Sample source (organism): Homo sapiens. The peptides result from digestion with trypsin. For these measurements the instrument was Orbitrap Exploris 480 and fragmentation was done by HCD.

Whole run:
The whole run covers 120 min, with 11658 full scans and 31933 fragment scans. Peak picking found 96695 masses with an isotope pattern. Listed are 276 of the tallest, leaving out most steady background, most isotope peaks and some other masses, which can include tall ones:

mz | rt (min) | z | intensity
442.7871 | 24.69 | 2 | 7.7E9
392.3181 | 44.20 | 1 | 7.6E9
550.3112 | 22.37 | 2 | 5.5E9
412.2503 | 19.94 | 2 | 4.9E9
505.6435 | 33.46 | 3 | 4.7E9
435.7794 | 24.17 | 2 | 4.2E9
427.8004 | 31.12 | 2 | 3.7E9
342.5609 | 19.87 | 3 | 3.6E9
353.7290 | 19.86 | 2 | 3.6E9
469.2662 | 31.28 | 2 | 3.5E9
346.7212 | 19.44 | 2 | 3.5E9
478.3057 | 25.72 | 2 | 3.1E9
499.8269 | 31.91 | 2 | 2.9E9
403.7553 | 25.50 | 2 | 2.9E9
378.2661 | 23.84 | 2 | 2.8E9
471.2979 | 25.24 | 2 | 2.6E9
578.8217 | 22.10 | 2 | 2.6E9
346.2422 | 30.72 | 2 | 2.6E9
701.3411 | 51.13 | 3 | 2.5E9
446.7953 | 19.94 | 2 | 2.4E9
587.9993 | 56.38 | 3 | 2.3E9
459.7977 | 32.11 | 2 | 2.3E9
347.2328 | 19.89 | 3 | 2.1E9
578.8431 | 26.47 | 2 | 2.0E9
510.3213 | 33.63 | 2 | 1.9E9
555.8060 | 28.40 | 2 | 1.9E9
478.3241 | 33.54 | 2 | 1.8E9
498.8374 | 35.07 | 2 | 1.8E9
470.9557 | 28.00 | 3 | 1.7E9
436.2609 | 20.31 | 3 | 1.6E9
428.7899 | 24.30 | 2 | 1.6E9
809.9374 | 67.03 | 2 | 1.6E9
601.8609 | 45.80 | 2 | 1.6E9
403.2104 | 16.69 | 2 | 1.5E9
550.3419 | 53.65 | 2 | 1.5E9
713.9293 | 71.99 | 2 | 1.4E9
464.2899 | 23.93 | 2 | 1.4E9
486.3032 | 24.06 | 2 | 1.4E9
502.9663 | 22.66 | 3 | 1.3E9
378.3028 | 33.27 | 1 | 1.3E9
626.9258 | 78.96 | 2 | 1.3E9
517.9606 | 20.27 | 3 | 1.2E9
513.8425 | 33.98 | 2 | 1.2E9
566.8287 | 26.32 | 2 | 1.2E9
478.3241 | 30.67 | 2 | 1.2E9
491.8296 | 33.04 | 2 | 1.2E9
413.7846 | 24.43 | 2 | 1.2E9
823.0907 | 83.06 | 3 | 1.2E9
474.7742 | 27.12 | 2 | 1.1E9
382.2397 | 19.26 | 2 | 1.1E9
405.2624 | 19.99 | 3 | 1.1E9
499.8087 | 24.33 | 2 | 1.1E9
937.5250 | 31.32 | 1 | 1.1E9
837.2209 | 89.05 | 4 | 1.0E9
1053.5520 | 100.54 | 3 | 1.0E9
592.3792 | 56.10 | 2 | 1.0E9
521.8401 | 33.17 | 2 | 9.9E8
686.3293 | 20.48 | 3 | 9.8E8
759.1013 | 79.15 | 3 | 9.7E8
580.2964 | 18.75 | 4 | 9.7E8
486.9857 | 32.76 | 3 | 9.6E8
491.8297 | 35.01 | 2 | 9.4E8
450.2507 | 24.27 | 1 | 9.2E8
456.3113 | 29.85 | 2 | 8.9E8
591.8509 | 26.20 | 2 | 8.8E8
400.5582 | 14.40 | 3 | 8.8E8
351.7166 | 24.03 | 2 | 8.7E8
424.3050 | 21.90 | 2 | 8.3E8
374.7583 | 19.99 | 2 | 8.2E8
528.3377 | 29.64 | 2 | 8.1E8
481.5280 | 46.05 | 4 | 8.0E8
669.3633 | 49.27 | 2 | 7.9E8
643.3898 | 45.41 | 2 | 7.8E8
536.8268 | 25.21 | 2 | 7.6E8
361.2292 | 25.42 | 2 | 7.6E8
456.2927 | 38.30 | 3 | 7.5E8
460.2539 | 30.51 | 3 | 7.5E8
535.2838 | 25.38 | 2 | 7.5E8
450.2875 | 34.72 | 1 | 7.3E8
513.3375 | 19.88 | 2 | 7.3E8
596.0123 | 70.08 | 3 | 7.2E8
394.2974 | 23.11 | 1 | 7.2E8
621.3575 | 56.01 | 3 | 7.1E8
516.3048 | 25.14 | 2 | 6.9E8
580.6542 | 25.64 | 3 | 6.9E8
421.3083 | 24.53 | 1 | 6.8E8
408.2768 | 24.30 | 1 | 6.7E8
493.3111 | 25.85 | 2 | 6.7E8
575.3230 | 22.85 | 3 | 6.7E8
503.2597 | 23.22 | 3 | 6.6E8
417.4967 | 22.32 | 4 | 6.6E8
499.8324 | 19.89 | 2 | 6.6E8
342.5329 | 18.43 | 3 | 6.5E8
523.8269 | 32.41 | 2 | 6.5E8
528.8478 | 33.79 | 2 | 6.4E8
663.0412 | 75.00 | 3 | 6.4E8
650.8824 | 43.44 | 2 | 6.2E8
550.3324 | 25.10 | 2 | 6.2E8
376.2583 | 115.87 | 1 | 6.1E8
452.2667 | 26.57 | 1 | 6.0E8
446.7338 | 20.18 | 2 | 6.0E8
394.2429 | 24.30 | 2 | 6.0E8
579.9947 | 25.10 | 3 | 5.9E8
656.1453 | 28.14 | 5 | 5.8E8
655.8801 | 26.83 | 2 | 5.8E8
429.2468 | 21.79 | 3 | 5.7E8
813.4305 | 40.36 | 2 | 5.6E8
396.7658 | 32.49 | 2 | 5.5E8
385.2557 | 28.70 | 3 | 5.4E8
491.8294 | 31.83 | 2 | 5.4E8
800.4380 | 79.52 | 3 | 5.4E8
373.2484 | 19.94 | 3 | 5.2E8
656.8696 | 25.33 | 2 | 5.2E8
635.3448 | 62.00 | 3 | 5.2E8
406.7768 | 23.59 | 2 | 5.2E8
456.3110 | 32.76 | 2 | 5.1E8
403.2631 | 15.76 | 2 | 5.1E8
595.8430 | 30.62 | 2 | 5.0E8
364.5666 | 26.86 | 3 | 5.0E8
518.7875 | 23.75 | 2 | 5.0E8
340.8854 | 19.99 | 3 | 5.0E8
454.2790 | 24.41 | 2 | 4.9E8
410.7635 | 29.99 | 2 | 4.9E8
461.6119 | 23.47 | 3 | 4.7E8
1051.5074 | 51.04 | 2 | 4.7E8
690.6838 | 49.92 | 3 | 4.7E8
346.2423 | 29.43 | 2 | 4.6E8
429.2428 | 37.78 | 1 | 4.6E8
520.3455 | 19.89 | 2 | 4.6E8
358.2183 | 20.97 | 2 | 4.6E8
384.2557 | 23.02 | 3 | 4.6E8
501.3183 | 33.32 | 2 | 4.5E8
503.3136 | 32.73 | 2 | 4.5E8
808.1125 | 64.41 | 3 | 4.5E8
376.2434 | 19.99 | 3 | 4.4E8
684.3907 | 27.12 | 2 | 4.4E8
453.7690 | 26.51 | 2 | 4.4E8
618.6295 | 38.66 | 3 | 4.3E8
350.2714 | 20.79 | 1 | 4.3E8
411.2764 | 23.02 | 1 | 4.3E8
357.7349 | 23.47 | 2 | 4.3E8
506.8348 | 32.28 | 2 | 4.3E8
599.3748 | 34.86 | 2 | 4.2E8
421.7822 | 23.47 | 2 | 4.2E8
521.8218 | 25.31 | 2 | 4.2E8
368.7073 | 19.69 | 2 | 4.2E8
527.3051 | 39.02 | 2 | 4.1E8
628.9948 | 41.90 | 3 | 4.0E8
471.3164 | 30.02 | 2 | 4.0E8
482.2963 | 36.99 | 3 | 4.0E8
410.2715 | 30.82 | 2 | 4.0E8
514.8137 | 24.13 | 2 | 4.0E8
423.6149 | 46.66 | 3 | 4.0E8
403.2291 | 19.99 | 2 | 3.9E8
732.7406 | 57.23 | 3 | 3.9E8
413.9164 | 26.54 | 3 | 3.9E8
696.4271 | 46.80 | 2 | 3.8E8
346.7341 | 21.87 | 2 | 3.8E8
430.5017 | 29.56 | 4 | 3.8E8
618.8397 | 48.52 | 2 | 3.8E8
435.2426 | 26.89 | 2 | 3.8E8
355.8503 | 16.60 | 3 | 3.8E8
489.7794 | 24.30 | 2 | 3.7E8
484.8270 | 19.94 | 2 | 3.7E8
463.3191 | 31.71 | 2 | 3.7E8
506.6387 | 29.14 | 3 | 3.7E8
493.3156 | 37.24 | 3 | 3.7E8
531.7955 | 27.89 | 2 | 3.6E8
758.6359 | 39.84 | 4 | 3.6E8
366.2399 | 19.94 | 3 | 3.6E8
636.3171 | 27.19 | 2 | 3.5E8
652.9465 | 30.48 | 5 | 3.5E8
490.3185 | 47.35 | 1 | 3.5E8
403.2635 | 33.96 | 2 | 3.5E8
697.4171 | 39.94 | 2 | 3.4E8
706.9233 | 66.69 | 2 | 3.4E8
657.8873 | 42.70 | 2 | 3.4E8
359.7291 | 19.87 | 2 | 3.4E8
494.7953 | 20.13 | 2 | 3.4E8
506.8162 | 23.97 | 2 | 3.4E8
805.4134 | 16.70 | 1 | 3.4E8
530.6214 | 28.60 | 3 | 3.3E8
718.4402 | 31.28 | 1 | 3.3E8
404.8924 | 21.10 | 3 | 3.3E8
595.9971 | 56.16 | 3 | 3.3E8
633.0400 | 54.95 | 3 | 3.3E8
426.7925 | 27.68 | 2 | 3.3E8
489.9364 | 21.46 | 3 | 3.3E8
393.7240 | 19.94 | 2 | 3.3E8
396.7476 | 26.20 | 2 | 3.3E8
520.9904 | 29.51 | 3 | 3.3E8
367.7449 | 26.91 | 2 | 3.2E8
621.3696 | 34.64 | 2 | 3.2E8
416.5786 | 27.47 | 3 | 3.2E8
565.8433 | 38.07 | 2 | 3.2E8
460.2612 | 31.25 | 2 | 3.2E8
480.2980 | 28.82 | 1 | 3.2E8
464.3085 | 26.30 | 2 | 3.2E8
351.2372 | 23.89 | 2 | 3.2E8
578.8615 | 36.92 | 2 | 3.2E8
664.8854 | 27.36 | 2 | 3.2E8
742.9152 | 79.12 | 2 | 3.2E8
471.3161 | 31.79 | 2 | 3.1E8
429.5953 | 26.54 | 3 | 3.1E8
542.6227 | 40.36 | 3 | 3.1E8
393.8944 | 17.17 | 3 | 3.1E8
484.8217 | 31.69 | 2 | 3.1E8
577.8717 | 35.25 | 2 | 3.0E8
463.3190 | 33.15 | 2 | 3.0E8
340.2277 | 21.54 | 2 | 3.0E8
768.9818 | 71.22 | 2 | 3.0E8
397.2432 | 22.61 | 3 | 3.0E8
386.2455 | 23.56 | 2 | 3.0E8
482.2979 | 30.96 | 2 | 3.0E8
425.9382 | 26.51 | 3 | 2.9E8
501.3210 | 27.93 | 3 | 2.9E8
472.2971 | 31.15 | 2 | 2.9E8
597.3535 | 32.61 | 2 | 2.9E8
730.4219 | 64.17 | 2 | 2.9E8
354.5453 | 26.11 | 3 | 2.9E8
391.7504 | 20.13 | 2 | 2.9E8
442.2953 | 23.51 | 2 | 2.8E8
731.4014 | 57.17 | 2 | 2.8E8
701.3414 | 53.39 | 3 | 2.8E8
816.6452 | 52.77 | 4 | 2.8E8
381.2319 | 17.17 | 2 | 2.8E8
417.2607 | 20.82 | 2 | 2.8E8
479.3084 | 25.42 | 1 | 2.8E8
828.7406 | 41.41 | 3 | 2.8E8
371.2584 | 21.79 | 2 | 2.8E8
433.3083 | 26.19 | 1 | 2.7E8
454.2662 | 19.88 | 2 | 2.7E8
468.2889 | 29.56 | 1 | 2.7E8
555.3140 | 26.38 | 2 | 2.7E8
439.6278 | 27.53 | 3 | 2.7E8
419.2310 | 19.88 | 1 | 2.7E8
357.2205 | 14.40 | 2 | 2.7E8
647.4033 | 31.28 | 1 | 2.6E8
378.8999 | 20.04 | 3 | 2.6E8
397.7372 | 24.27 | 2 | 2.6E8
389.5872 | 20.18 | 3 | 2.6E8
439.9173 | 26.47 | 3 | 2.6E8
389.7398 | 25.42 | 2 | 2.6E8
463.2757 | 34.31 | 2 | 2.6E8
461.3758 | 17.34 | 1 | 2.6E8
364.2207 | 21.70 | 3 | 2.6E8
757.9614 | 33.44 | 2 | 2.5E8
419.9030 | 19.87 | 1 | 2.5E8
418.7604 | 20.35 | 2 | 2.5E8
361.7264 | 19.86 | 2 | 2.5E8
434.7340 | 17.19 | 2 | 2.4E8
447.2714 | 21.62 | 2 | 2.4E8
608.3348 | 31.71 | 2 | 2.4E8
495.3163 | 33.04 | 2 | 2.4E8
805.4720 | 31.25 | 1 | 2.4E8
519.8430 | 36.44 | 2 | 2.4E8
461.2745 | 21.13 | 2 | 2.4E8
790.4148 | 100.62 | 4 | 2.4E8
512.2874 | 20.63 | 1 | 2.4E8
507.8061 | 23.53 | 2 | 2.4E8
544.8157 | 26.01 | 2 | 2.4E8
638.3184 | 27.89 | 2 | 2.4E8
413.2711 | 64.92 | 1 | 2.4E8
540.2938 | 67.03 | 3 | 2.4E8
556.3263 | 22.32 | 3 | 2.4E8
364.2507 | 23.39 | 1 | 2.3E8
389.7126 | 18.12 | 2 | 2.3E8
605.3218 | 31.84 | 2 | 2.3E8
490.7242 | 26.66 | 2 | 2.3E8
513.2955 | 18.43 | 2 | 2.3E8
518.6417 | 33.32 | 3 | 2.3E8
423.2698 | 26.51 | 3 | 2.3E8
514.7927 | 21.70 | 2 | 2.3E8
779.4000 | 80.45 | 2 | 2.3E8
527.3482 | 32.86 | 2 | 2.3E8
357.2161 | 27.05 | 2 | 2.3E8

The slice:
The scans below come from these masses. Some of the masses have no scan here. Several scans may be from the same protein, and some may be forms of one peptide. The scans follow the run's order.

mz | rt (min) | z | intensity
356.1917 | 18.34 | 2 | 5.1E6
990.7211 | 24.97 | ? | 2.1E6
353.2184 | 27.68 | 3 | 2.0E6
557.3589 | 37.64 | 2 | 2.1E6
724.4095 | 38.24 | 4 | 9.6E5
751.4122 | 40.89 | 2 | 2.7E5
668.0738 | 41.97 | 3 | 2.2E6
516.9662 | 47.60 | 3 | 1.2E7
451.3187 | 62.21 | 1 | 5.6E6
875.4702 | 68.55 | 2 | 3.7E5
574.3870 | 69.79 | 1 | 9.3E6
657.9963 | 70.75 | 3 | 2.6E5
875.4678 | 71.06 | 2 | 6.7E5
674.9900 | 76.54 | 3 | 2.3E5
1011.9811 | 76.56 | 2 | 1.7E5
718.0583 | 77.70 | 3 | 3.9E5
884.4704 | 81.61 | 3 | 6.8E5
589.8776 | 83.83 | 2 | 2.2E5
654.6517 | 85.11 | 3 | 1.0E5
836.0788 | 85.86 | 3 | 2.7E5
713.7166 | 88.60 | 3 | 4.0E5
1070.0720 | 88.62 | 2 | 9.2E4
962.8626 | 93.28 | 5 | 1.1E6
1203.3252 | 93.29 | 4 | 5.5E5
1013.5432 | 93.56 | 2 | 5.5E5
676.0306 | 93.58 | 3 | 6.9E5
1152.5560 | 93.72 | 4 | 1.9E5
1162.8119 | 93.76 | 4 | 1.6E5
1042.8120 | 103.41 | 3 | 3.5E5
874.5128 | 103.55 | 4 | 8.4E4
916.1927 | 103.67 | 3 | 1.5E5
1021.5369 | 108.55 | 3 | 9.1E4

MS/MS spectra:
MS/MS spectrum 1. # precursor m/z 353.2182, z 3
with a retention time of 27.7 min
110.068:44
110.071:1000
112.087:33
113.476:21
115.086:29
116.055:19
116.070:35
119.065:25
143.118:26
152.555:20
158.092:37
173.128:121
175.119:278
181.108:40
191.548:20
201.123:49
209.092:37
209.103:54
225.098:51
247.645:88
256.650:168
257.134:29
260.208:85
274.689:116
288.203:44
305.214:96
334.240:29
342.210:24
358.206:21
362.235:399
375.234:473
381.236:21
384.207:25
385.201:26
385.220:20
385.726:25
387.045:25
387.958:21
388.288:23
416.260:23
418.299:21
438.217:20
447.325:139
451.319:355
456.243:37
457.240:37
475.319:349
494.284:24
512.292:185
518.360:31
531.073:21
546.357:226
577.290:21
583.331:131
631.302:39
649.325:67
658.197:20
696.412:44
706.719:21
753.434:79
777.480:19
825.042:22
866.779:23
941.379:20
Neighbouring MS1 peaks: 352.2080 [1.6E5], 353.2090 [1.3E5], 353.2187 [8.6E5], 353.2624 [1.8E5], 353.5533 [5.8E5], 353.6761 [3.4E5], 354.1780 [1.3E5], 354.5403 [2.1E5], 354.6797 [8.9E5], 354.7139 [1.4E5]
Ions assigned: 110.071 is imm. H; 375.234 is y3; 362.235 is b1; 475.319 is b2; 175.119 is y1; 546.357 is b3; 512.292 is y4; 256.650 is y4²⁺; 447.325 is a2; 583.331 is y5; 173.128 is int SI-CO; 305.214 is cleaved tag; 247.645 is y4-H2O²⁺; 209.103 is int AH; 225.098 is int HS; 201.123 is int SI; 288.203 is y2; 696.412 is y6; 181.108 is int AH-CO; 158.092 is y1-NH3; 112.087 is imm. R-NH3; 518.360 is a3; 334.240 is a1; 385.726 is b5²⁺; 494.284 is y4-H2O; 342.210 is b4²⁺; 358.206 is y3-NH3
Best match: [+304.2071]-GLAHSIR
Reliability: very high

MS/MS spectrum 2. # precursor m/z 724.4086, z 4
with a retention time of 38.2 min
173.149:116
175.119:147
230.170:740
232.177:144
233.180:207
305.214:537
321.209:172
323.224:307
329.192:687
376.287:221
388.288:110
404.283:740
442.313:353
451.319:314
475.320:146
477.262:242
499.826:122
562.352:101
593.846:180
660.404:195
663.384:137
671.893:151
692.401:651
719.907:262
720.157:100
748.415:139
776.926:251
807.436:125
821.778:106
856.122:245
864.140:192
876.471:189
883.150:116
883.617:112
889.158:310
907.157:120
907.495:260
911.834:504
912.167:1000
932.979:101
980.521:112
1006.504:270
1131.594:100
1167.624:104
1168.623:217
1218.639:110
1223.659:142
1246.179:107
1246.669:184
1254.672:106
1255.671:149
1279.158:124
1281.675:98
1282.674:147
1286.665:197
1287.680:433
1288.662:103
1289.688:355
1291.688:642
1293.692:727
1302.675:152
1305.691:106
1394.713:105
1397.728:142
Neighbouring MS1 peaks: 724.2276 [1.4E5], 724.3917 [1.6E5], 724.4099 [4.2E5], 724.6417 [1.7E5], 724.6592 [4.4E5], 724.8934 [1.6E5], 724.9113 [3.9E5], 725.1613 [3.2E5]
Ions assigned: 404.283 is b1; 305.214 is cleaved tag; 442.313 is y2²⁺; 451.319 is y1; 1006.504 is b13²⁺; 719.907 is p-H2O⁴⁺; 776.926 is b9²⁺; 376.287 is a1; 876.471 is b6; 671.893 is y6²⁺; 475.320 is b2; 748.415 is b5; 663.384 is y6-NH3²⁺; 807.436 is y13³⁺; 499.826 is y3²⁺; 883.617 is y2; 1246.179 is y14²⁺; 562.352 is b3; 720.157 is p-NH3⁴⁺
Best match: [+304.2071]-VASGEQK[+304.2071]EDQSEDK[+304.2071]K[+304.2071]
Reliability: very high

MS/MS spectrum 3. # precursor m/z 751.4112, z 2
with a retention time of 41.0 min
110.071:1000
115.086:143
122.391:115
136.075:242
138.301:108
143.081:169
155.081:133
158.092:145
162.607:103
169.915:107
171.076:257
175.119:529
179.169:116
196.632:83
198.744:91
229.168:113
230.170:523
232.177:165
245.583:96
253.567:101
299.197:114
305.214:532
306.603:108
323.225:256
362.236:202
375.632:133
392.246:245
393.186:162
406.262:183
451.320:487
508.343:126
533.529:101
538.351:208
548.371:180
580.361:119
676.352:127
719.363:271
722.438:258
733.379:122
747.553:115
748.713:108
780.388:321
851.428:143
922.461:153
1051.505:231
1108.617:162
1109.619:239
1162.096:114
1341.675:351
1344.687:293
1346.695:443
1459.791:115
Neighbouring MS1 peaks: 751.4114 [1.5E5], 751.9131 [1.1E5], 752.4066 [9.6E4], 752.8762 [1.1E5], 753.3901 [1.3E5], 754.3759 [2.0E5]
Ions assigned: 305.214 is cleaved tag; 451.320 is y1; 780.388 is b4; 722.438 is y4; 1051.505 is b7; 406.262 is b1; 922.461 is b6; 851.428 is b5; 580.361 is y2
Best match: [+304.2071]-TVC[+57.0215]DAAEK[+304.2071]
Reliability: high

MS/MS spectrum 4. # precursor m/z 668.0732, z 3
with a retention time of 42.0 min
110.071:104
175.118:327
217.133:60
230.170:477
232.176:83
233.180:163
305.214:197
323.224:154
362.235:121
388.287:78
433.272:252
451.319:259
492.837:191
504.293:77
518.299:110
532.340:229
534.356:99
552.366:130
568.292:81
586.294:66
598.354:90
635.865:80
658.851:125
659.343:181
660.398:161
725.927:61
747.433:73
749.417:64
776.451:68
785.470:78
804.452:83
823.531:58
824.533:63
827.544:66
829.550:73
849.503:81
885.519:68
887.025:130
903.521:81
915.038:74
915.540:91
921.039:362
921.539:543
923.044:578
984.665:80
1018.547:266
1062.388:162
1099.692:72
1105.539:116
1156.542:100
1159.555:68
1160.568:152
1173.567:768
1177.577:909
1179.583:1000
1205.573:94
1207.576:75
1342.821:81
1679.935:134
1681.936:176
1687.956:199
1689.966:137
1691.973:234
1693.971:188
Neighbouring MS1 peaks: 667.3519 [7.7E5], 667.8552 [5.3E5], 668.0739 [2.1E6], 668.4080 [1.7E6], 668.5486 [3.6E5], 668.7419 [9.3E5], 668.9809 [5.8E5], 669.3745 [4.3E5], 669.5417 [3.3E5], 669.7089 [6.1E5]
Ions assigned: 1018.547 is b8; 451.319 is y1; 433.272 is b2; 532.340 is b3; 305.214 is cleaved tag; 492.837 is y3²⁺; 660.398 is b4; 552.366 is y2; 362.235 is b1; 534.356 is y2-H2O; 804.452 is b6; 903.521 is b7; 1342.821 is y7; 984.665 is y3; 785.470 is y9²⁺; 747.433 is b5; 1099.692 is y4; 776.451 is b10²⁺; 725.927 is b9²⁺
Best match: [+304.2071]-GAVQSGVDK[+304.2071]TK[+304.2071]
Reliability: very high

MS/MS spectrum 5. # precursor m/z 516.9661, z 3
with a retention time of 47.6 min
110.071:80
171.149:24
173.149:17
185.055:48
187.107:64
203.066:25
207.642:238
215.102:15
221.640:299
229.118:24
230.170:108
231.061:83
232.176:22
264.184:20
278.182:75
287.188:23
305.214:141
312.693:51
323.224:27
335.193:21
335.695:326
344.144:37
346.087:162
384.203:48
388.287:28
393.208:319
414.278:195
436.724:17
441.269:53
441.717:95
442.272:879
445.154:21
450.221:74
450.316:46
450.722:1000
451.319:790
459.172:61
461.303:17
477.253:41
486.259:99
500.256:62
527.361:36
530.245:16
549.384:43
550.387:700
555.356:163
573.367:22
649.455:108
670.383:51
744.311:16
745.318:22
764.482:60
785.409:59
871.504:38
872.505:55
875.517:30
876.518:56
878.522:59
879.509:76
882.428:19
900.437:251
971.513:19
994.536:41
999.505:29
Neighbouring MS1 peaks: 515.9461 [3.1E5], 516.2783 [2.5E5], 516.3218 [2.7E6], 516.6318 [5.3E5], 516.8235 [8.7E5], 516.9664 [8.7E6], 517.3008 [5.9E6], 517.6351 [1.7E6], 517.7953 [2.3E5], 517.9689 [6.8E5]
Ions assigned: 450.722 is b5²⁺; 442.272 is b1; 451.319 is y1; 550.387 is y2; 335.695 is b3²⁺; 393.208 is b4²⁺; 221.640 is b1²⁺; 900.437 is b5; 414.278 is a1; 555.356 is b2; 346.087 is int N[+0.9840]DD; 305.214 is cleaved tag; 649.455 is y3; 441.717 is b5-H2O²⁺; 231.061 is int N[+0.9840]D; 110.071 is imm. H; 879.509 is y5; 278.182 is b2²⁺; 187.107 is int DV-CO; 500.256 is b6²⁺; 459.172 is int LN[+0.9840]DD; 764.482 is y4; 785.409 is b4; 670.383 is b3; 384.203 is b4-H2O²⁺; 994.536 is y6; 344.144 is int LN[+0.9840]D; 527.361 is a2; 999.505 is b6; 203.066 is int N[+0.9840]D-CO; 229.118 is int LN[+0.9840]; 445.154 is int N[+0.9840]DDV; 971.513 is a6; 882.428 is b5-H2O; 215.102 is int DV
Best match: [+304.2071]-HLN[+0.9840]DDVVK[+304.2071]
Reliability: very high

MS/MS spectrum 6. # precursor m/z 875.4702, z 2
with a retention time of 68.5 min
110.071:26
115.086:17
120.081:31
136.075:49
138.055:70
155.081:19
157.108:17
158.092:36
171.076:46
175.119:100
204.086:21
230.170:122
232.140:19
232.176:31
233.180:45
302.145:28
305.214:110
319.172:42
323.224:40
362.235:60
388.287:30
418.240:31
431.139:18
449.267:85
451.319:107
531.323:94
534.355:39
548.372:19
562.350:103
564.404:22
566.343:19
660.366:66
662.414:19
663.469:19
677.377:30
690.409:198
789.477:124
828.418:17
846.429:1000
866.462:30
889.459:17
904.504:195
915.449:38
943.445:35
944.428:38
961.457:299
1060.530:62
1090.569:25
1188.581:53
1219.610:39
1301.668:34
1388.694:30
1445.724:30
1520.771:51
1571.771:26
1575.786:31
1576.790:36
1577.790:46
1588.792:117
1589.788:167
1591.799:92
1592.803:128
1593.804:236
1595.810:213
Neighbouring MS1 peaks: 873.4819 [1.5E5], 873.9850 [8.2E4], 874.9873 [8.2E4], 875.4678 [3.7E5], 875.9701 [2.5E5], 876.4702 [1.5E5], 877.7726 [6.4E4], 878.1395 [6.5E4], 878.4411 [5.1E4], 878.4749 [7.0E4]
Ions assigned: 846.429 is y8; 961.457 is y9; 690.409 is b4; 904.504 is b6; 789.477 is b5; 305.214 is cleaved tag; 562.350 is b3; 175.119 is y1; 531.323 is y5; 449.267 is b2; 660.366 is y6; 1060.530 is y10; 362.235 is b1; 1188.581 is y11; 319.172 is y3; 534.355 is a3; 1219.610 is b9; 944.428 is y9-NH3; 158.092 is y1-NH3; 943.445 is y9-H2O; 1301.668 is y12; 418.240 is y4; 866.462 is p-H2O²⁺; 1388.694 is y13; 302.145 is y3-NH3; 1090.569 is b8; 662.414 is a4; 232.140 is y2; 431.139 is int DGEE; 157.108 is y1-H2O; 828.418 is y8-H2O
Best match: [+304.2071]-GSIQVDGEELVSGR
Reliability: very high

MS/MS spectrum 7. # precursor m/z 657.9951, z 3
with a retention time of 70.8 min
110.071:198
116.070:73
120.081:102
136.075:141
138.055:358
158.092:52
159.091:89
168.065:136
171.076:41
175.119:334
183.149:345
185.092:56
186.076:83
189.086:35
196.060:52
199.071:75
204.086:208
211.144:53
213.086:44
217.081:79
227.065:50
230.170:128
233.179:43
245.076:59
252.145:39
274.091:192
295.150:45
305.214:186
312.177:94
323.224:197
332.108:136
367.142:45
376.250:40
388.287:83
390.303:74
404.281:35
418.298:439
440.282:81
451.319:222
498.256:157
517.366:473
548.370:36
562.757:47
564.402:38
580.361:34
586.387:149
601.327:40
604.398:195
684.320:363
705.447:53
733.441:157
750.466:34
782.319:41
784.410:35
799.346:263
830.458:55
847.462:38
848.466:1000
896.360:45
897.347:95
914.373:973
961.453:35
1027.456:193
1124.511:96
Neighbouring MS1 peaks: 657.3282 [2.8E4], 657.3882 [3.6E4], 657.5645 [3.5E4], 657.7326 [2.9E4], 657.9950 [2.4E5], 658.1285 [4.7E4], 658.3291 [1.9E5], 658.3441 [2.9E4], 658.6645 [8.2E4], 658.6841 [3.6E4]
Ions assigned: 848.466 is b5; 914.373 is y7; 517.366 is b2; 418.298 is b1; 684.320 is y5; 183.149 is int PI-CO; 175.119 is y1; 799.346 is y6; 110.071 is imm. H; 604.398 is b3; 1027.456 is y8; 305.214 is cleaved tag; 733.441 is b4; 498.256 is y3; 586.387 is b3-H2O; 332.108 is int SED; 1124.511 is y9; 897.347 is y7-NH3; 312.177 is y2; 159.091 is imm. W; 217.081 is int SE; 199.071 is int SE-H2O; 390.303 is a1; 245.076 is int ED; 185.092 is int DP-CO; 830.458 is b5-H2O; 211.144 is int PI; 705.447 is a4; 158.092 is y1-NH3; 227.065 is int ED-H2O; 562.757 is y9²⁺; 295.150 is y2-NH3; 896.360 is y7-H2O; 213.086 is int DP; 782.319 is y6-NH3; 189.086 is int SE-CO
Best match: [+304.2071]-LVSEDPIN[+0.9840]DGEWHR
Reliability: very high

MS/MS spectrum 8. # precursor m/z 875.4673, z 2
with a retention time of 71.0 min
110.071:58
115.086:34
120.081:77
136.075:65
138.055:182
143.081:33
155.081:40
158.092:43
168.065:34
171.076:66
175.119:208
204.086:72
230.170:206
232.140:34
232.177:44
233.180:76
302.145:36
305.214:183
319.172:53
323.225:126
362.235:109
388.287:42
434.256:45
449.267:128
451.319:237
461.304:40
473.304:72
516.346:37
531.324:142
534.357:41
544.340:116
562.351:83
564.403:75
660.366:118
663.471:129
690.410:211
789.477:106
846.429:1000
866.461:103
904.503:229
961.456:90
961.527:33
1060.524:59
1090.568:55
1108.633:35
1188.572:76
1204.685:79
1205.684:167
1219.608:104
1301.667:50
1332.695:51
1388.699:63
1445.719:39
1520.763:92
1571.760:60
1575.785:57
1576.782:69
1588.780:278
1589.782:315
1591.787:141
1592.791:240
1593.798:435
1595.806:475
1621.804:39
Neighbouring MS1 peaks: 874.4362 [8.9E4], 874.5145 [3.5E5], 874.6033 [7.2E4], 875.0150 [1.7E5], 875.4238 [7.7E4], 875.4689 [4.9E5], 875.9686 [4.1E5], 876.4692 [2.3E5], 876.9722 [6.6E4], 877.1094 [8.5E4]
The same precursor as scan 6, but 2 min later. Shared peaks include scan 6's y5, y6, y8, y9, y10, y11, y12 and y13.
Ions assigned: 846.429 is y8; 904.503 is b6; 690.410 is b4; 175.119 is y1; 305.214 is cleaved tag; 531.324 is y5; 449.267 is b2; 660.366 is y6; 544.340 is b3-H2O; 362.235 is b1; 789.477 is b5; 1219.608 is b9; 866.461 is p-H2O²⁺; 961.456 is y9; 562.351 is b3; 1188.572 is y11; 1388.699 is y13; 1060.524 is y10; 1090.568 is b8; 319.172 is y3; 1332.695 is b10; 1301.667 is y12; 158.092 is y1-NH3; 534.357 is a3; 302.145 is y3-NH3; 232.140 is y2; 961.527 is b7
Best match: [+304.2071]-GSIQVDGEELVSGR
Reliability: very high

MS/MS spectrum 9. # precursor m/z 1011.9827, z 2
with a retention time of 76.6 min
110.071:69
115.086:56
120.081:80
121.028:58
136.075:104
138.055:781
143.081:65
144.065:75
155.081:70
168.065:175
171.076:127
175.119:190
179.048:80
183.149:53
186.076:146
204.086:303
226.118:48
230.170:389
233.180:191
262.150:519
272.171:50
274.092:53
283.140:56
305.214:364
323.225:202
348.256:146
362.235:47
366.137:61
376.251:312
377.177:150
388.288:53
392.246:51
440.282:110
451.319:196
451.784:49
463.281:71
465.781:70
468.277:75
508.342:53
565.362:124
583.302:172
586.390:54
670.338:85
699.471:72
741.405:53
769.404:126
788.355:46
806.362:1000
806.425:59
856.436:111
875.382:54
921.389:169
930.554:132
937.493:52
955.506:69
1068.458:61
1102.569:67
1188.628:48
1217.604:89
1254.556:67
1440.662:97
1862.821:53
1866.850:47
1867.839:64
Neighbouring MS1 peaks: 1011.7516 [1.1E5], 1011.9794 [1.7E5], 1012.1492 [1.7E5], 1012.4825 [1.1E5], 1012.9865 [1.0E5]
Ions assigned: 806.362 is y8; 262.150 is y2; 305.214 is cleaved tag; 175.119 is y1; 583.302 is b2; 921.389 is y9; 377.177 is y3; 769.404 is b4; 856.436 is b5; 440.282 is a1; 136.075 is imm. Y; 1440.662 is y14; 1217.604 is b8; 670.338 is b3; 120.081 is imm. F; 468.277 is b1; 955.506 is b6; 1254.556 is y12; 1102.569 is b7; 1068.458 is y10; 741.405 is a4; 937.493 is b6-H2O; 788.355 is y8-H2O
Best match: [+304.2071]-YDSVSVFN[+0.9840]GAVSDDSR
Reliability: very high

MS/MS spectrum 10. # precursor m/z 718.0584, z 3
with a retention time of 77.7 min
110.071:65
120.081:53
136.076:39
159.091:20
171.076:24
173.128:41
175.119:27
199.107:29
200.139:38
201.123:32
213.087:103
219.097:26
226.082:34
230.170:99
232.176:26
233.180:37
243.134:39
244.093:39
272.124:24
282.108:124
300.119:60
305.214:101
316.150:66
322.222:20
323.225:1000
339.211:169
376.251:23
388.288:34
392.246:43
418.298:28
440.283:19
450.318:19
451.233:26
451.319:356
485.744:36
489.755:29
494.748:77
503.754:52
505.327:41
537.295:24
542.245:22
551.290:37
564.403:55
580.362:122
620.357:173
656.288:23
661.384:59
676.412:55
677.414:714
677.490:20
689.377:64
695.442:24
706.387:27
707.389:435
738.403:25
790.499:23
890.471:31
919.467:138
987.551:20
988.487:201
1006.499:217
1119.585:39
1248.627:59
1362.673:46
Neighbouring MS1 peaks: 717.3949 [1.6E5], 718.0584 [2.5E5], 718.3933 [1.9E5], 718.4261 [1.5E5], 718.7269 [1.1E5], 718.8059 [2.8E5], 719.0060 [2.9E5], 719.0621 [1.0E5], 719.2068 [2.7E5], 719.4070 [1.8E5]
Ions assigned: none
Best match: unassigned

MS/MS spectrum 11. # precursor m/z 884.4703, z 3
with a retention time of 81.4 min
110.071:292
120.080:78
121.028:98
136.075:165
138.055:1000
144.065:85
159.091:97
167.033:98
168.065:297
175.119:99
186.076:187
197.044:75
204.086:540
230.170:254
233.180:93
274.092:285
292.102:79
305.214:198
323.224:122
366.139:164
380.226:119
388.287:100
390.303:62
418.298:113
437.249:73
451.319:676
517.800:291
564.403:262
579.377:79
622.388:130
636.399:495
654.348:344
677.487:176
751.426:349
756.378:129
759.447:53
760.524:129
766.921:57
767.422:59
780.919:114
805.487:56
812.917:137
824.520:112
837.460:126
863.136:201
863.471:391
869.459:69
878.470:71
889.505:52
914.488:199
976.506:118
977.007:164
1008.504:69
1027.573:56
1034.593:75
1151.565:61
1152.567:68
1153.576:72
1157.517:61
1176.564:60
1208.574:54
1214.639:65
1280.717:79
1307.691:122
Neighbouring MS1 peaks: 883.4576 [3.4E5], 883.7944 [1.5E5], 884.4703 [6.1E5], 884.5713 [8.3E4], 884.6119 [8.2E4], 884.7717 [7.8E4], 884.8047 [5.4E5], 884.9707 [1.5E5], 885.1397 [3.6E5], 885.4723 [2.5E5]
Ions assigned: 451.319 is y1; 636.399 is y3; 863.471 is p-CH4SO³⁺ 13C; 751.426 is y4; 654.348 is b9²⁺; 517.800 is b6²⁺; 863.136 is p-CH4SO³⁺; 914.488 is y5; 305.214 is cleaved tag; 136.075 is imm. Y; 812.917 is b12²⁺; 756.378 is b11²⁺; 1307.691 is b9; 418.298 is b1; 1280.717 is y9-CH4SO; 579.377 is y2; 120.080 is imm. F; 1034.593 is b6; 878.470 is p-H2O³⁺; 869.459 is b13²⁺; 1008.504 is b15²⁺; 390.303 is a1; 1027.573 is y6; 805.487 is b4-NH3
Best match: [+304.2071]-ITFRPDSADGM[+15.9949]LLYN[+0.9840]GQK[+304.2071]
Reliability: very high

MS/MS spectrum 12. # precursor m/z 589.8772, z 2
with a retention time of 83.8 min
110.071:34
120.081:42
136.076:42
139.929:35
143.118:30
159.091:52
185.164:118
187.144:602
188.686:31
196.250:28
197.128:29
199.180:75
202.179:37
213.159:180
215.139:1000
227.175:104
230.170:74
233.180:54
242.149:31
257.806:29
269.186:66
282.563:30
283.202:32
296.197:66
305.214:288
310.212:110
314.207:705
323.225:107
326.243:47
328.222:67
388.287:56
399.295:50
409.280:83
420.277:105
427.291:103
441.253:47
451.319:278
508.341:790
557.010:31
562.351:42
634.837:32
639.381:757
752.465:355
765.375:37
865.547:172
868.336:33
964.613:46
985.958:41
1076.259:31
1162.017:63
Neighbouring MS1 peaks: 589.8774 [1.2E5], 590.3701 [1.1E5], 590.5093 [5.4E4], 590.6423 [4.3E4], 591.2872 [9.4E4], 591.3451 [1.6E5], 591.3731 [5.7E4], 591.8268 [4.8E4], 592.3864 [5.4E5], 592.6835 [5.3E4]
Ions assigned: 215.139 is b2; 508.341 is y2; 639.381 is y3; 314.207 is b3; 187.144 is a2; 752.465 is y4; 305.214 is cleaved tag; 451.319 is y1; 213.159 is int LV; 865.547 is y5; 185.164 is int LV-CO; 227.175 is int LL; 427.291 is b4; 409.280 is b4-H2O; 199.180 is int LL-CO; 296.197 is b3-H2O; 399.295 is a4; 326.243 is int LVL; 964.613 is y6; 197.128 is b2-H2O
Best match: TLVLLMGK[+304.2071]
Reliability: very high

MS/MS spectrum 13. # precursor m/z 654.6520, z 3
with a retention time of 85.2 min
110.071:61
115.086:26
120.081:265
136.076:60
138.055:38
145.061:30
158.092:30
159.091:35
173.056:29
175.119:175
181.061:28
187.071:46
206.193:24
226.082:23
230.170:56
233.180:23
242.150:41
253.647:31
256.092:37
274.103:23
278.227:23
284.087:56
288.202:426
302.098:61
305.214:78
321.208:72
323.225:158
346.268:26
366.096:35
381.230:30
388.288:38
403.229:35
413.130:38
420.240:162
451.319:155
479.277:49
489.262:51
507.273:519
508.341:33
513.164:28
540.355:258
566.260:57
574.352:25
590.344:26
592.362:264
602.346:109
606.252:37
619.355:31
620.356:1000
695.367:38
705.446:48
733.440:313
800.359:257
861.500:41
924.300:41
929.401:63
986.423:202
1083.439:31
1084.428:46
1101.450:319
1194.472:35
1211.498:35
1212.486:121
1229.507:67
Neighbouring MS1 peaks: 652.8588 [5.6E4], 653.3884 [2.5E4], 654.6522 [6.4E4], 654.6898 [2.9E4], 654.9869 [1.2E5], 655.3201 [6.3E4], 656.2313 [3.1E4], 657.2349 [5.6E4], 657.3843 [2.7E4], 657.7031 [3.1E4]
Ions assigned: 620.356 is b3; 507.273 is b2; 288.202 is y2; 1101.450 is y9; 733.440 is b4; 120.081 is imm. F; 592.362 is a3; 800.359 is y6; 986.423 is y8; 175.119 is y1; 420.240 is b1; 1212.486 is y10-NH3; 602.346 is b3-H2O; 305.214 is cleaved tag; 1229.507 is y10; 929.401 is y7; 302.098 is int DGE; 566.260 is y4; 284.087 is int DGE-H2O; 489.262 is b2-H2O; 479.277 is a2; 705.446 is a4; 187.071 is int GE; 1084.428 is y9-NH3; 242.150 is int LQ; 861.500 is b5; 606.252 is y10-H2O²⁺; 366.096 is int SM[+31.9898]D; 403.229 is y3; 1211.498 is y10-H2O; 1083.439 is y9-H2O; 145.061 is int DG-CO; 158.092 is y1-NH3; 173.056 is int DG; 513.164 is int FSM[+31.9898]D
Best match: [+304.2071]-DSLLQDGEFSM[+31.9898]DLR
Reliability: high

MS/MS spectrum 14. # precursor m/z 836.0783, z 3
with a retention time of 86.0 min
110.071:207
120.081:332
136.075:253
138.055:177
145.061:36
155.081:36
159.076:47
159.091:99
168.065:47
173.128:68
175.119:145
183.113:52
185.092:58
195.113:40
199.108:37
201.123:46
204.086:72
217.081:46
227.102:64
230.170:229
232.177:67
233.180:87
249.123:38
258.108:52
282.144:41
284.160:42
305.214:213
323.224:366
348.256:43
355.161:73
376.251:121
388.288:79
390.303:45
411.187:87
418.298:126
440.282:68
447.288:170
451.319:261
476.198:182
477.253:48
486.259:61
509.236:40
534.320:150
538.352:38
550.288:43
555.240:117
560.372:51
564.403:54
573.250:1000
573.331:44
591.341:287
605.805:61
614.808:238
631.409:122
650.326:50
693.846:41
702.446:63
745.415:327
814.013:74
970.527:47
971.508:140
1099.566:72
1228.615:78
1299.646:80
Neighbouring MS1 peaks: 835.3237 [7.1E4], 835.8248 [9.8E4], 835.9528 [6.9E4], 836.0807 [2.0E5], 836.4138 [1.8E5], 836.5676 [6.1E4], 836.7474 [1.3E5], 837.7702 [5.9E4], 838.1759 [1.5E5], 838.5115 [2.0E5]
Ions assigned: 573.250 is y6; 120.081 is imm. F; 745.415 is b6; 591.341 is b4; 305.214 is cleaved tag; 476.198 is y5; 447.288 is b2; 534.320 is b3; 971.508 is b8; 376.251 is b1; 555.240 is y6-H2O; 411.187 is int PPSE; 1299.646 is b11; 1228.615 is b10; 355.161 is int PEQ; 1099.566 is b9; 173.128 is int TV-CO; 227.102 is int PE; 185.092 is int PS; 258.108 is int EQ; 183.113 is int TV-H2O; 159.076 is int AS; 217.081 is int SE; 201.123 is int TV; 573.331 is b4-H2O; 348.256 is a1; 282.144 is int PPS; 195.113 is int PP; 509.236 is int PGPEQ; 249.123 is int FT; 199.108 is int PE-CO; 145.061 is y2-H2O; 155.081 is int GP
Best match: [+304.2071]-AASGPGPEQEASFTVTVPPSEGS
Reliability: very high

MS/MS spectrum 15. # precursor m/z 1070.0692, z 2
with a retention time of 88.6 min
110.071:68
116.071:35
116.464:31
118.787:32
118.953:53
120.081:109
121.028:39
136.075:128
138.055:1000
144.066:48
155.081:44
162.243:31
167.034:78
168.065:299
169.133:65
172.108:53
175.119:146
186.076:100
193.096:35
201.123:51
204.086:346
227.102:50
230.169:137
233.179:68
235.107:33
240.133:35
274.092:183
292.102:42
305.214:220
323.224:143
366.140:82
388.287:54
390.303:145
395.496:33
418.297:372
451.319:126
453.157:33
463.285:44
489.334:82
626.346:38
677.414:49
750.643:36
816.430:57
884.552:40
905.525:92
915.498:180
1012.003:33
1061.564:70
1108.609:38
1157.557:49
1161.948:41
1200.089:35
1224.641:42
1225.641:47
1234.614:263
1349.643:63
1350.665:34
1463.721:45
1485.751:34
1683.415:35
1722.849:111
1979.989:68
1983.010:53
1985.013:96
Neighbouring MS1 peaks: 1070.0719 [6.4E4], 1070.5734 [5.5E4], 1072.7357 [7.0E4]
Ions assigned: 418.297 is b1; 1234.614 is y11; 305.214 is cleaved tag; 915.498 is y8; 175.119 is y1; 390.303 is a1; 120.081 is imm. F; 905.525 is b6; 489.334 is b2; 1061.564 is p-NH3²⁺; 1349.643 is y12; 816.430 is y7; 677.414 is b4; 1225.641 is b9 13C; 1224.641 is b9
Best match: [+304.2071]-IATSLDGFDVASVQQQR
Reliability: very high

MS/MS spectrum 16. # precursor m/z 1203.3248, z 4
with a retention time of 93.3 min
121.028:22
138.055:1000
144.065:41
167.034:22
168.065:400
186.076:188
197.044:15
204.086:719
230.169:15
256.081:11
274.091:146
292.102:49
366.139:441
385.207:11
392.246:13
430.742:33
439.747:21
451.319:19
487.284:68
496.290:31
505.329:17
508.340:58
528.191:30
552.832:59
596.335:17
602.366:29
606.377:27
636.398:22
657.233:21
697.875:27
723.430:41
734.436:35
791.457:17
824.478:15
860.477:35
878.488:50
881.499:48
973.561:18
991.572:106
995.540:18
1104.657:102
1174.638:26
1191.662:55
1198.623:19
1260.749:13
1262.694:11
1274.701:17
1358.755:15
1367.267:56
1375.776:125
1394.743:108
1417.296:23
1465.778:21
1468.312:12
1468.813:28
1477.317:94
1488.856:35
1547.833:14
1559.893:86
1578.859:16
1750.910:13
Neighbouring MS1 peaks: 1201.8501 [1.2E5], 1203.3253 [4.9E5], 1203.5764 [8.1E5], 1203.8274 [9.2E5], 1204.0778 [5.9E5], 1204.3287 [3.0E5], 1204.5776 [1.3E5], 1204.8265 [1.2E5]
Ions assigned: 138.055 is oxonium HexNAc fragment; 204.086 is oxonium HexNAc; 366.139 is oxonium HexHexNAc; 168.065 is oxonium HexNAc-2H2O; 186.076 is oxonium HexNAc-H2O; 274.091 is oxonium NeuAc-H2O; 1375.776 is b11; 991.572 is b7; 1104.657 is b8; 1477.317 is Y1²⁺; 1559.893 is b13; 508.340 is y2; 1191.662 is y9; 878.488 is b6; 292.102 is oxonium NeuAc; 881.499 is y6; 723.430 is y4; 144.065 is oxonium HexNAc fragment; 1488.856 is b12; 734.436 is b4; 860.477 is b6-H2O; 528.191 is oxonium Hex2HexNAc; 606.377 is b3; 1174.638 is y9-NH3; 636.398 is y3; 657.233 is oxonium HexHexNAcNeuAc; 451.319 is y1; 995.540 is y7; 973.561 is b7-H2O; 791.457 is b5; 505.329 is b2; 596.335 is y9²⁺; 1578.859 is Y2²⁺; 1358.755 is b11-NH3; 824.478 is y5; 1547.833 is y13; 392.246 is b1; 1260.749 is b10; 1262.694 is y10; 385.207 is int IVGD
Best match: [+304.2071]-SLTQGSLIVGDLAPVNGTSQGK[+304.2071], glycosylated (about 2060 Da of glycan, composition uncertain)
Reliability: high

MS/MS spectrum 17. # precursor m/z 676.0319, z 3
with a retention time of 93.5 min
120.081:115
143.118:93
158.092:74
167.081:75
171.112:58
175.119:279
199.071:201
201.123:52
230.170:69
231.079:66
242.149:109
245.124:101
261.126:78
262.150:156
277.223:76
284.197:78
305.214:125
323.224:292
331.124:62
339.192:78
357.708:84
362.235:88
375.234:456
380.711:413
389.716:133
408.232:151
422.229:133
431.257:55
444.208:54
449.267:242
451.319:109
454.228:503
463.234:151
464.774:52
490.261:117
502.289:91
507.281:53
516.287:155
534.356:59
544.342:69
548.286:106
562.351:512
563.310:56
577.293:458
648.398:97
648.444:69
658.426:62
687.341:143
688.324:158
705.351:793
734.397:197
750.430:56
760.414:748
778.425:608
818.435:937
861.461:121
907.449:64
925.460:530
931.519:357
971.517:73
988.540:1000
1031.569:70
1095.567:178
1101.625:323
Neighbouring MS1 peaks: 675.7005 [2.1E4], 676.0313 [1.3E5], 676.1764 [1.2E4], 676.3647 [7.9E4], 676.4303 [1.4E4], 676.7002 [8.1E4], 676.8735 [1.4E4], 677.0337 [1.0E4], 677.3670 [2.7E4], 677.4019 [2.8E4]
Ions assigned: 988.540 is y9; 818.435 is y7; 705.351 is y6; 760.414 is b5-H2O; 778.425 is b5; 925.460 is b6; 562.351 is b3; 577.293 is y5; 375.234 is y3; 931.519 is y8; 1101.625 is y10; 175.119 is y1; 449.267 is b2; 1095.567 is b8; 688.324 is y6-NH3; 262.150 is y2; 687.341 is y6-H2O; 305.214 is cleaved tag; 861.461 is b6-CH4SO; 490.261 is y4; 242.149 is int LQ; 245.124 is y2-NH3; 143.118 is int LG-CO; 362.235 is b1; 284.197 is int LGL; 261.126 is int M[+15.9949]L; 158.092 is y1-NH3; 971.517 is y9-NH3; 1031.569 is b8-CH4SO; 544.342 is b3-H2O; 907.449 is b6-H2O; 331.124 is int QSD; 534.356 is a3; 171.112 is int LG; 750.430 is a5; 431.257 is b2-H2O; 444.208 is int LQSD; 201.123 is int SL
Best match: [+304.2071]-GSLDTM[+15.9949]LGLLQSDLSR
Reliability: very high

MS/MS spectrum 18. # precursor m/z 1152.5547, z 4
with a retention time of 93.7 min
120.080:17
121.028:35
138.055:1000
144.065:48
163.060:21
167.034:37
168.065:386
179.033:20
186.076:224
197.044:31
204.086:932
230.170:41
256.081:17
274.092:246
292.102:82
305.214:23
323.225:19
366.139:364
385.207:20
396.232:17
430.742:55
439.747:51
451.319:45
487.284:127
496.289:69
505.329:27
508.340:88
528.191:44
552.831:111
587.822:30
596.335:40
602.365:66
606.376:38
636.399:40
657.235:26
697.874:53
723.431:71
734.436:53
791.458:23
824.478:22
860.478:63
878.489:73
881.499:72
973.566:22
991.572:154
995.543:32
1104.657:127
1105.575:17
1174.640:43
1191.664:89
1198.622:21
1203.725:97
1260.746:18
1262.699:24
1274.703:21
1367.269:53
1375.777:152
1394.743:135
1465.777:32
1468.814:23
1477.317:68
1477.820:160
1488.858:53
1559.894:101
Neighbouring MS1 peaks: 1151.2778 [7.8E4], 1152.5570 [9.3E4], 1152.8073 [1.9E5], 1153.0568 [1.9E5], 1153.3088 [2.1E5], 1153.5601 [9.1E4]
Ions assigned: none
Best match: no confident match

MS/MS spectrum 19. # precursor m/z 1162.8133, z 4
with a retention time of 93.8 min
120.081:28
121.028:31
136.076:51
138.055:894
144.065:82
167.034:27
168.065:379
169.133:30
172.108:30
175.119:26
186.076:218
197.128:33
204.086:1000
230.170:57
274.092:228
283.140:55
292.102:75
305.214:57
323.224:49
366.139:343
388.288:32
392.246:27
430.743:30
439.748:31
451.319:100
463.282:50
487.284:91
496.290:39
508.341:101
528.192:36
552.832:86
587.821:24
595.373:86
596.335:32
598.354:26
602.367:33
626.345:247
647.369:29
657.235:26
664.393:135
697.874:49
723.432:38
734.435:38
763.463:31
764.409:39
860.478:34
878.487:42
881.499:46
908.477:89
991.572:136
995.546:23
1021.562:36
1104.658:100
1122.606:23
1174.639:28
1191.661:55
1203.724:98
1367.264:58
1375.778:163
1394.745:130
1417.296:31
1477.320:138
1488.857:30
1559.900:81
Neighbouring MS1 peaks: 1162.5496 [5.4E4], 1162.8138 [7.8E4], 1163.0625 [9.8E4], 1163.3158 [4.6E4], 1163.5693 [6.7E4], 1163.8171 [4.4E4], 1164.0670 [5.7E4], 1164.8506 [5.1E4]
Ions assigned: none
Best match: no confident match

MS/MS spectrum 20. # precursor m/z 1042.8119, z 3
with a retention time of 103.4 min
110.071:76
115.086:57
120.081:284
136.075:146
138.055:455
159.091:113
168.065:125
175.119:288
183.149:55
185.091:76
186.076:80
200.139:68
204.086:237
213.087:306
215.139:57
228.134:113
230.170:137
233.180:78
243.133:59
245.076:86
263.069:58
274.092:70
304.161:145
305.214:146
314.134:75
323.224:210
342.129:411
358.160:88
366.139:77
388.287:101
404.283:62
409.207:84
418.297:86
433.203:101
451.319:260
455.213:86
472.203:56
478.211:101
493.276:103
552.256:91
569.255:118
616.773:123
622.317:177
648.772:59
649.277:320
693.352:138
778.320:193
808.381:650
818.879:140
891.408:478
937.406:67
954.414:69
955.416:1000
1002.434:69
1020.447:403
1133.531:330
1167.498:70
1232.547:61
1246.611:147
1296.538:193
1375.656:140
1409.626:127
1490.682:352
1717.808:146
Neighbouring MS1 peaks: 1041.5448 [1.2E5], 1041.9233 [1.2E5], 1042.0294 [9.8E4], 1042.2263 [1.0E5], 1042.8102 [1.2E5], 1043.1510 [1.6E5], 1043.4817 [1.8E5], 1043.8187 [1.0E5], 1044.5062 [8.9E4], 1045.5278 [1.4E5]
Ions assigned: 955.416 is b6; 808.381 is b5; 891.408 is y7; 342.129 is int PDE; 1020.447 is y8; 1490.682 is y12; 1133.531 is y9; 649.277 is y5; 213.087 is int PD; 175.119 is y1; 778.320 is y6; 1296.538 is b9; 622.317 is b3; 1246.611 is y10; 305.214 is cleaved tag; 1717.808 is y14; 304.161 is y2; 1375.656 is y11; 693.352 is b4; 1409.626 is b10; 569.255 is int PDEIN; 228.134 is int IN; 493.276 is b2; 433.203 is y3; 358.160 is int DEI; 245.076 is int DE; 455.213 is int PDEI; 185.091 is int PD-CO; 1167.498 is b8; 1002.434 is y8-H2O; 200.139 is int IN-CO; 937.406 is b6-H2O; 1232.547 is b9-CH4SO; 243.133 is int EI; 263.069 is int DM[+15.9949]; 215.139 is int EI-CO; 472.203 is int DEIN
Best match: [+304.2071]-GMEADM[+15.9949]PDEINIDELLELESEEER
Reliability: very high

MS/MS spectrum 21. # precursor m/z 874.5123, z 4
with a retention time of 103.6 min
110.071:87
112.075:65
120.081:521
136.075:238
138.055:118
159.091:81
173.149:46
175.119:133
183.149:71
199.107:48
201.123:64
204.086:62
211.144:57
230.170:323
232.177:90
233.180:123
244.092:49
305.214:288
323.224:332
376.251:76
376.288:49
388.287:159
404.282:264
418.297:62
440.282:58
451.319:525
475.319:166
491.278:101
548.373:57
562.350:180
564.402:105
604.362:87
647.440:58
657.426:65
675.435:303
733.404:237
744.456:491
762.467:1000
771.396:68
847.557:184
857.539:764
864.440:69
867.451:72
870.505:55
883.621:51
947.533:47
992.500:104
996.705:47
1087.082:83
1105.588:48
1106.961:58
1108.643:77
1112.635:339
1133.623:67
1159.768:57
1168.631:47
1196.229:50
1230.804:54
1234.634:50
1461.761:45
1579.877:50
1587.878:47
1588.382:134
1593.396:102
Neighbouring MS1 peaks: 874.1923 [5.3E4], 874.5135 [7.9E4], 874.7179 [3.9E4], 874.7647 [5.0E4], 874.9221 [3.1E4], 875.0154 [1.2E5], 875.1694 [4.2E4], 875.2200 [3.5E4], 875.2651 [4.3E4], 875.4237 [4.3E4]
Ions assigned: 451.319 is y1; 305.214 is cleaved tag; 136.075 is imm. Y; 733.404 is b4; 992.500 is b6; 491.278 is b2; 604.362 is b3; 376.251 is b1; 864.440 is b5; 1159.768 is y4; 1230.804 is y5; 883.621 is y2; 1234.634 is b8; 1105.588 is b7; 947.533 is b11²⁺; 996.705 is y3; 1168.631 is b15²⁺; 1461.761 is b10
Best match: [+304.2071]-ADLEMQIENLK[+304.2071]EELAYLK[+304.2071]K[+304.2071]
Reliability: very high

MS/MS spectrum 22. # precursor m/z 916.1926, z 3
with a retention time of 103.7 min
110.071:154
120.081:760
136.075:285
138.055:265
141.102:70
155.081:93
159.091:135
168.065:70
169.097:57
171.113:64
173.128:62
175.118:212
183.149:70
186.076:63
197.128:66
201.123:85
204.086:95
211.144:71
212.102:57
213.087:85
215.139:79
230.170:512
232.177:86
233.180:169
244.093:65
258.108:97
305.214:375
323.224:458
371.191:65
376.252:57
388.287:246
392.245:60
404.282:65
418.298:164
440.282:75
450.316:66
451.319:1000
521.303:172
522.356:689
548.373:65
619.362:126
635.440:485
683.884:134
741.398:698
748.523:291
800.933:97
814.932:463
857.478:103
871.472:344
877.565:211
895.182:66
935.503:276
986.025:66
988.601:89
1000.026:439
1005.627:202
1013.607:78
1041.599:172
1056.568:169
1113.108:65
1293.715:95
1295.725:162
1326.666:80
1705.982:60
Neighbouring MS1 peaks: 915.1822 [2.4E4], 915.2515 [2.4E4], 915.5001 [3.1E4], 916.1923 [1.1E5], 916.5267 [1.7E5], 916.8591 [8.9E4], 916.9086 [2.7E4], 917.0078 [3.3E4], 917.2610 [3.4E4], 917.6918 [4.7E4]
Ions assigned: 451.319 is y1; 120.081 is imm. F; 741.398 is b8²⁺; 522.356 is y2; 635.440 is y3; 814.932 is b9²⁺; 1000.026 is b12²⁺; 305.214 is cleaved tag; 871.472 is b10²⁺; 748.523 is y4; 935.503 is b11²⁺; 877.565 is y5; 1005.627 is y6; 521.303 is b4²⁺; 1041.599 is b4; 1056.568 is b13²⁺; 683.884 is b7²⁺; 619.362 is b6²⁺; 258.108 is int QE; 988.601 is y6-NH3; 1013.607 is a4; 197.128 is int PV; 371.191 is int IQE; 1113.108 is b14²⁺; 392.245 is b1
Best match: [+304.2071]-SC[+57.0215]GK[+304.2071]PVEDFIQELLAK[+304.2071]
Reliability: very high

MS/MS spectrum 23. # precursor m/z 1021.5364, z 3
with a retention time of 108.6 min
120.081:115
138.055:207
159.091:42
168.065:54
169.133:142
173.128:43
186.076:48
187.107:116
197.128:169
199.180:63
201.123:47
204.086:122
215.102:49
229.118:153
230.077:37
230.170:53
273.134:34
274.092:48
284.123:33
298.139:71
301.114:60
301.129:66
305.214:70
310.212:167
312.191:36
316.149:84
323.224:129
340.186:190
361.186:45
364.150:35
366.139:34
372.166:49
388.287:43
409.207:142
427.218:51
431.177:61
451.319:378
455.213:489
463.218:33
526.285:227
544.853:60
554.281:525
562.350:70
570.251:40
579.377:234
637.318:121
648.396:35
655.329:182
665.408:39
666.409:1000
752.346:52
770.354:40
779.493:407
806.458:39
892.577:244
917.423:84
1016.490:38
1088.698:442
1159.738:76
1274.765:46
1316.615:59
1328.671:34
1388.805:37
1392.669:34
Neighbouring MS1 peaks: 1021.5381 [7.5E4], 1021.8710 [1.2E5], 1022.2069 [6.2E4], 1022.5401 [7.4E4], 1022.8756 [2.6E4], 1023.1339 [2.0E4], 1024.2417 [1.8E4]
Ions assigned: none
Best match: not identified

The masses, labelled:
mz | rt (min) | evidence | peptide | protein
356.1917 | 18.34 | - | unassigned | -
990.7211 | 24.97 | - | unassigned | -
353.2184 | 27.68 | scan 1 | [+304.2071]-GLAHSIR | GSTM2
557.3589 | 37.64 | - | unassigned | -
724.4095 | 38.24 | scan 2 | [+304.2071]-VASGEQK[+304.2071]EDQSEDK[+304.2071]K[+304.2071] | TGFB1I1
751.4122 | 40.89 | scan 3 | [+304.2071]-TVC[+57.0215]DAAEK[+304.2071] | PLIN3
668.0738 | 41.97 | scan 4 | [+304.2071]-GAVQSGVDK[+304.2071]TK[+304.2071] | PLIN3
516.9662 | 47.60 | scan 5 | [+304.2071]-HLN[+0.9840]DDVVK[+304.2071] | CAV1
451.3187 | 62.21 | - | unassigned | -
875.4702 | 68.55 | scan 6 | [+304.2071]-GSIQVDGEELVSGR | HSPG2
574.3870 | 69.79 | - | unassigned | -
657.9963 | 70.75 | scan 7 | [+304.2071]-LVSEDPIN[+0.9840]DGEWHR | HSPG2
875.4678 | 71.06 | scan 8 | [+304.2071]-GSIQVDGEELVSGR | HSPG2
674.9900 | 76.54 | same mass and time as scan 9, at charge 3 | [+304.2071]-YDSVSVFN[+0.9840]GAVSDDSR | PCOLCE
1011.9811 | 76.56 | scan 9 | [+304.2071]-YDSVSVFN[+0.9840]GAVSDDSR | PCOLCE
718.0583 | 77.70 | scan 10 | unassigned | -
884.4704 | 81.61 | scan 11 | [+304.2071]-ITFRPDSADGM[+15.9949]LLYN[+0.9840]GQK[+304.2071] | HSPG2
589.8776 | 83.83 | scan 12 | TLVLLMGK[+304.2071] | PFN1
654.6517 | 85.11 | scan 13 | [+304.2071]-DSLLQDGEFSM[+31.9898]DLR | PFN1
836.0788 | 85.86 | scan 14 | [+304.2071]-AASGPGPEQEASFTVTVPPSEGS | HSPG2
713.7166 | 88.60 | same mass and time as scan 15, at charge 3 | [+304.2071]-IATSLDGFDVASVQQQR | PLIN3
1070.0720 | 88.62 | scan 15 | [+304.2071]-IATSLDGFDVASVQQQR | PLIN3
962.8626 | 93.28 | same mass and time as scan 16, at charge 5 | [+304.2071]-SLTQGSLIVGDLAPVNGTSQGK[+304.2071] with an N-glycan of about 2060 Da, composition not settled | HSPG2
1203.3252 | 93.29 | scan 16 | [+304.2071]-SLTQGSLIVGDLAPVNGTSQGK[+304.2071], glycosylated (about 2060 Da of glycan, composition uncertain) | HSPG2
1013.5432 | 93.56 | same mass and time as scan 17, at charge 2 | [+304.2071]-GSLDTM[+15.9949]LGLLQSDLSR | TGFB1I1
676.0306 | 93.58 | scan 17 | [+304.2071]-GSLDTM[+15.9949]LGLLQSDLSR | TGFB1I1
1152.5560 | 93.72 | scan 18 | unassigned | -
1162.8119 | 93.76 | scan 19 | unassigned | -
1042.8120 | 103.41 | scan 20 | [+304.2071]-GMEADM[+15.9949]PDEINIDELLELESEEER | PPP1R14A
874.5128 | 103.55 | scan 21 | [+304.2071]-ADLEMQIENLK[+304.2071]EELAYLK[+304.2071]K[+304.2071] | KRT17 (or a close relative), a contaminant
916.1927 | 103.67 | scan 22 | [+304.2071]-SC[+57.0215]GK[+304.2071]PVEDFIQELLAK[+304.2071] | PPP1R14A
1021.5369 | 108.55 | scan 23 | unassigned | -

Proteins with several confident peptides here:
- Scans 2 and 17: 2 peptides of Transforming growth factor beta-1-induced transcript 1 protein (TGFB1I1, O43294). These scans cover residues 120-134 and 202-217 of its 461 residues.
- Scans 3, 4 and 15: 3 peptides of Perilipin-3 (PLIN3, O60664). These scans cover residues 58-65, 156-166 and 214-230 of its 434 residues.
- Scans 6, 7, 8, 11, 14 and 16: 5 peptides of Basement membrane-specific heparan sulfate proteoglycan core protein (HSPG2, P98160). These scans cover residues 2993-3015, 3690-3707, 3765-3786, 4282-4295 and 4305-4318 of its 4391 residues.
- Scans 12 and 13: 2 peptides of Profilin-1 (PFN1, P07737). These scans cover residues 76-89 and 109-116 of its 140 residues.
- Scans 20 and 22: 2 peptides of Protein phosphatase 1 regulatory subunit 14A (PPP1R14A, Q96A00). These scans cover residues 66-89 and 99-114 of its 147 residues.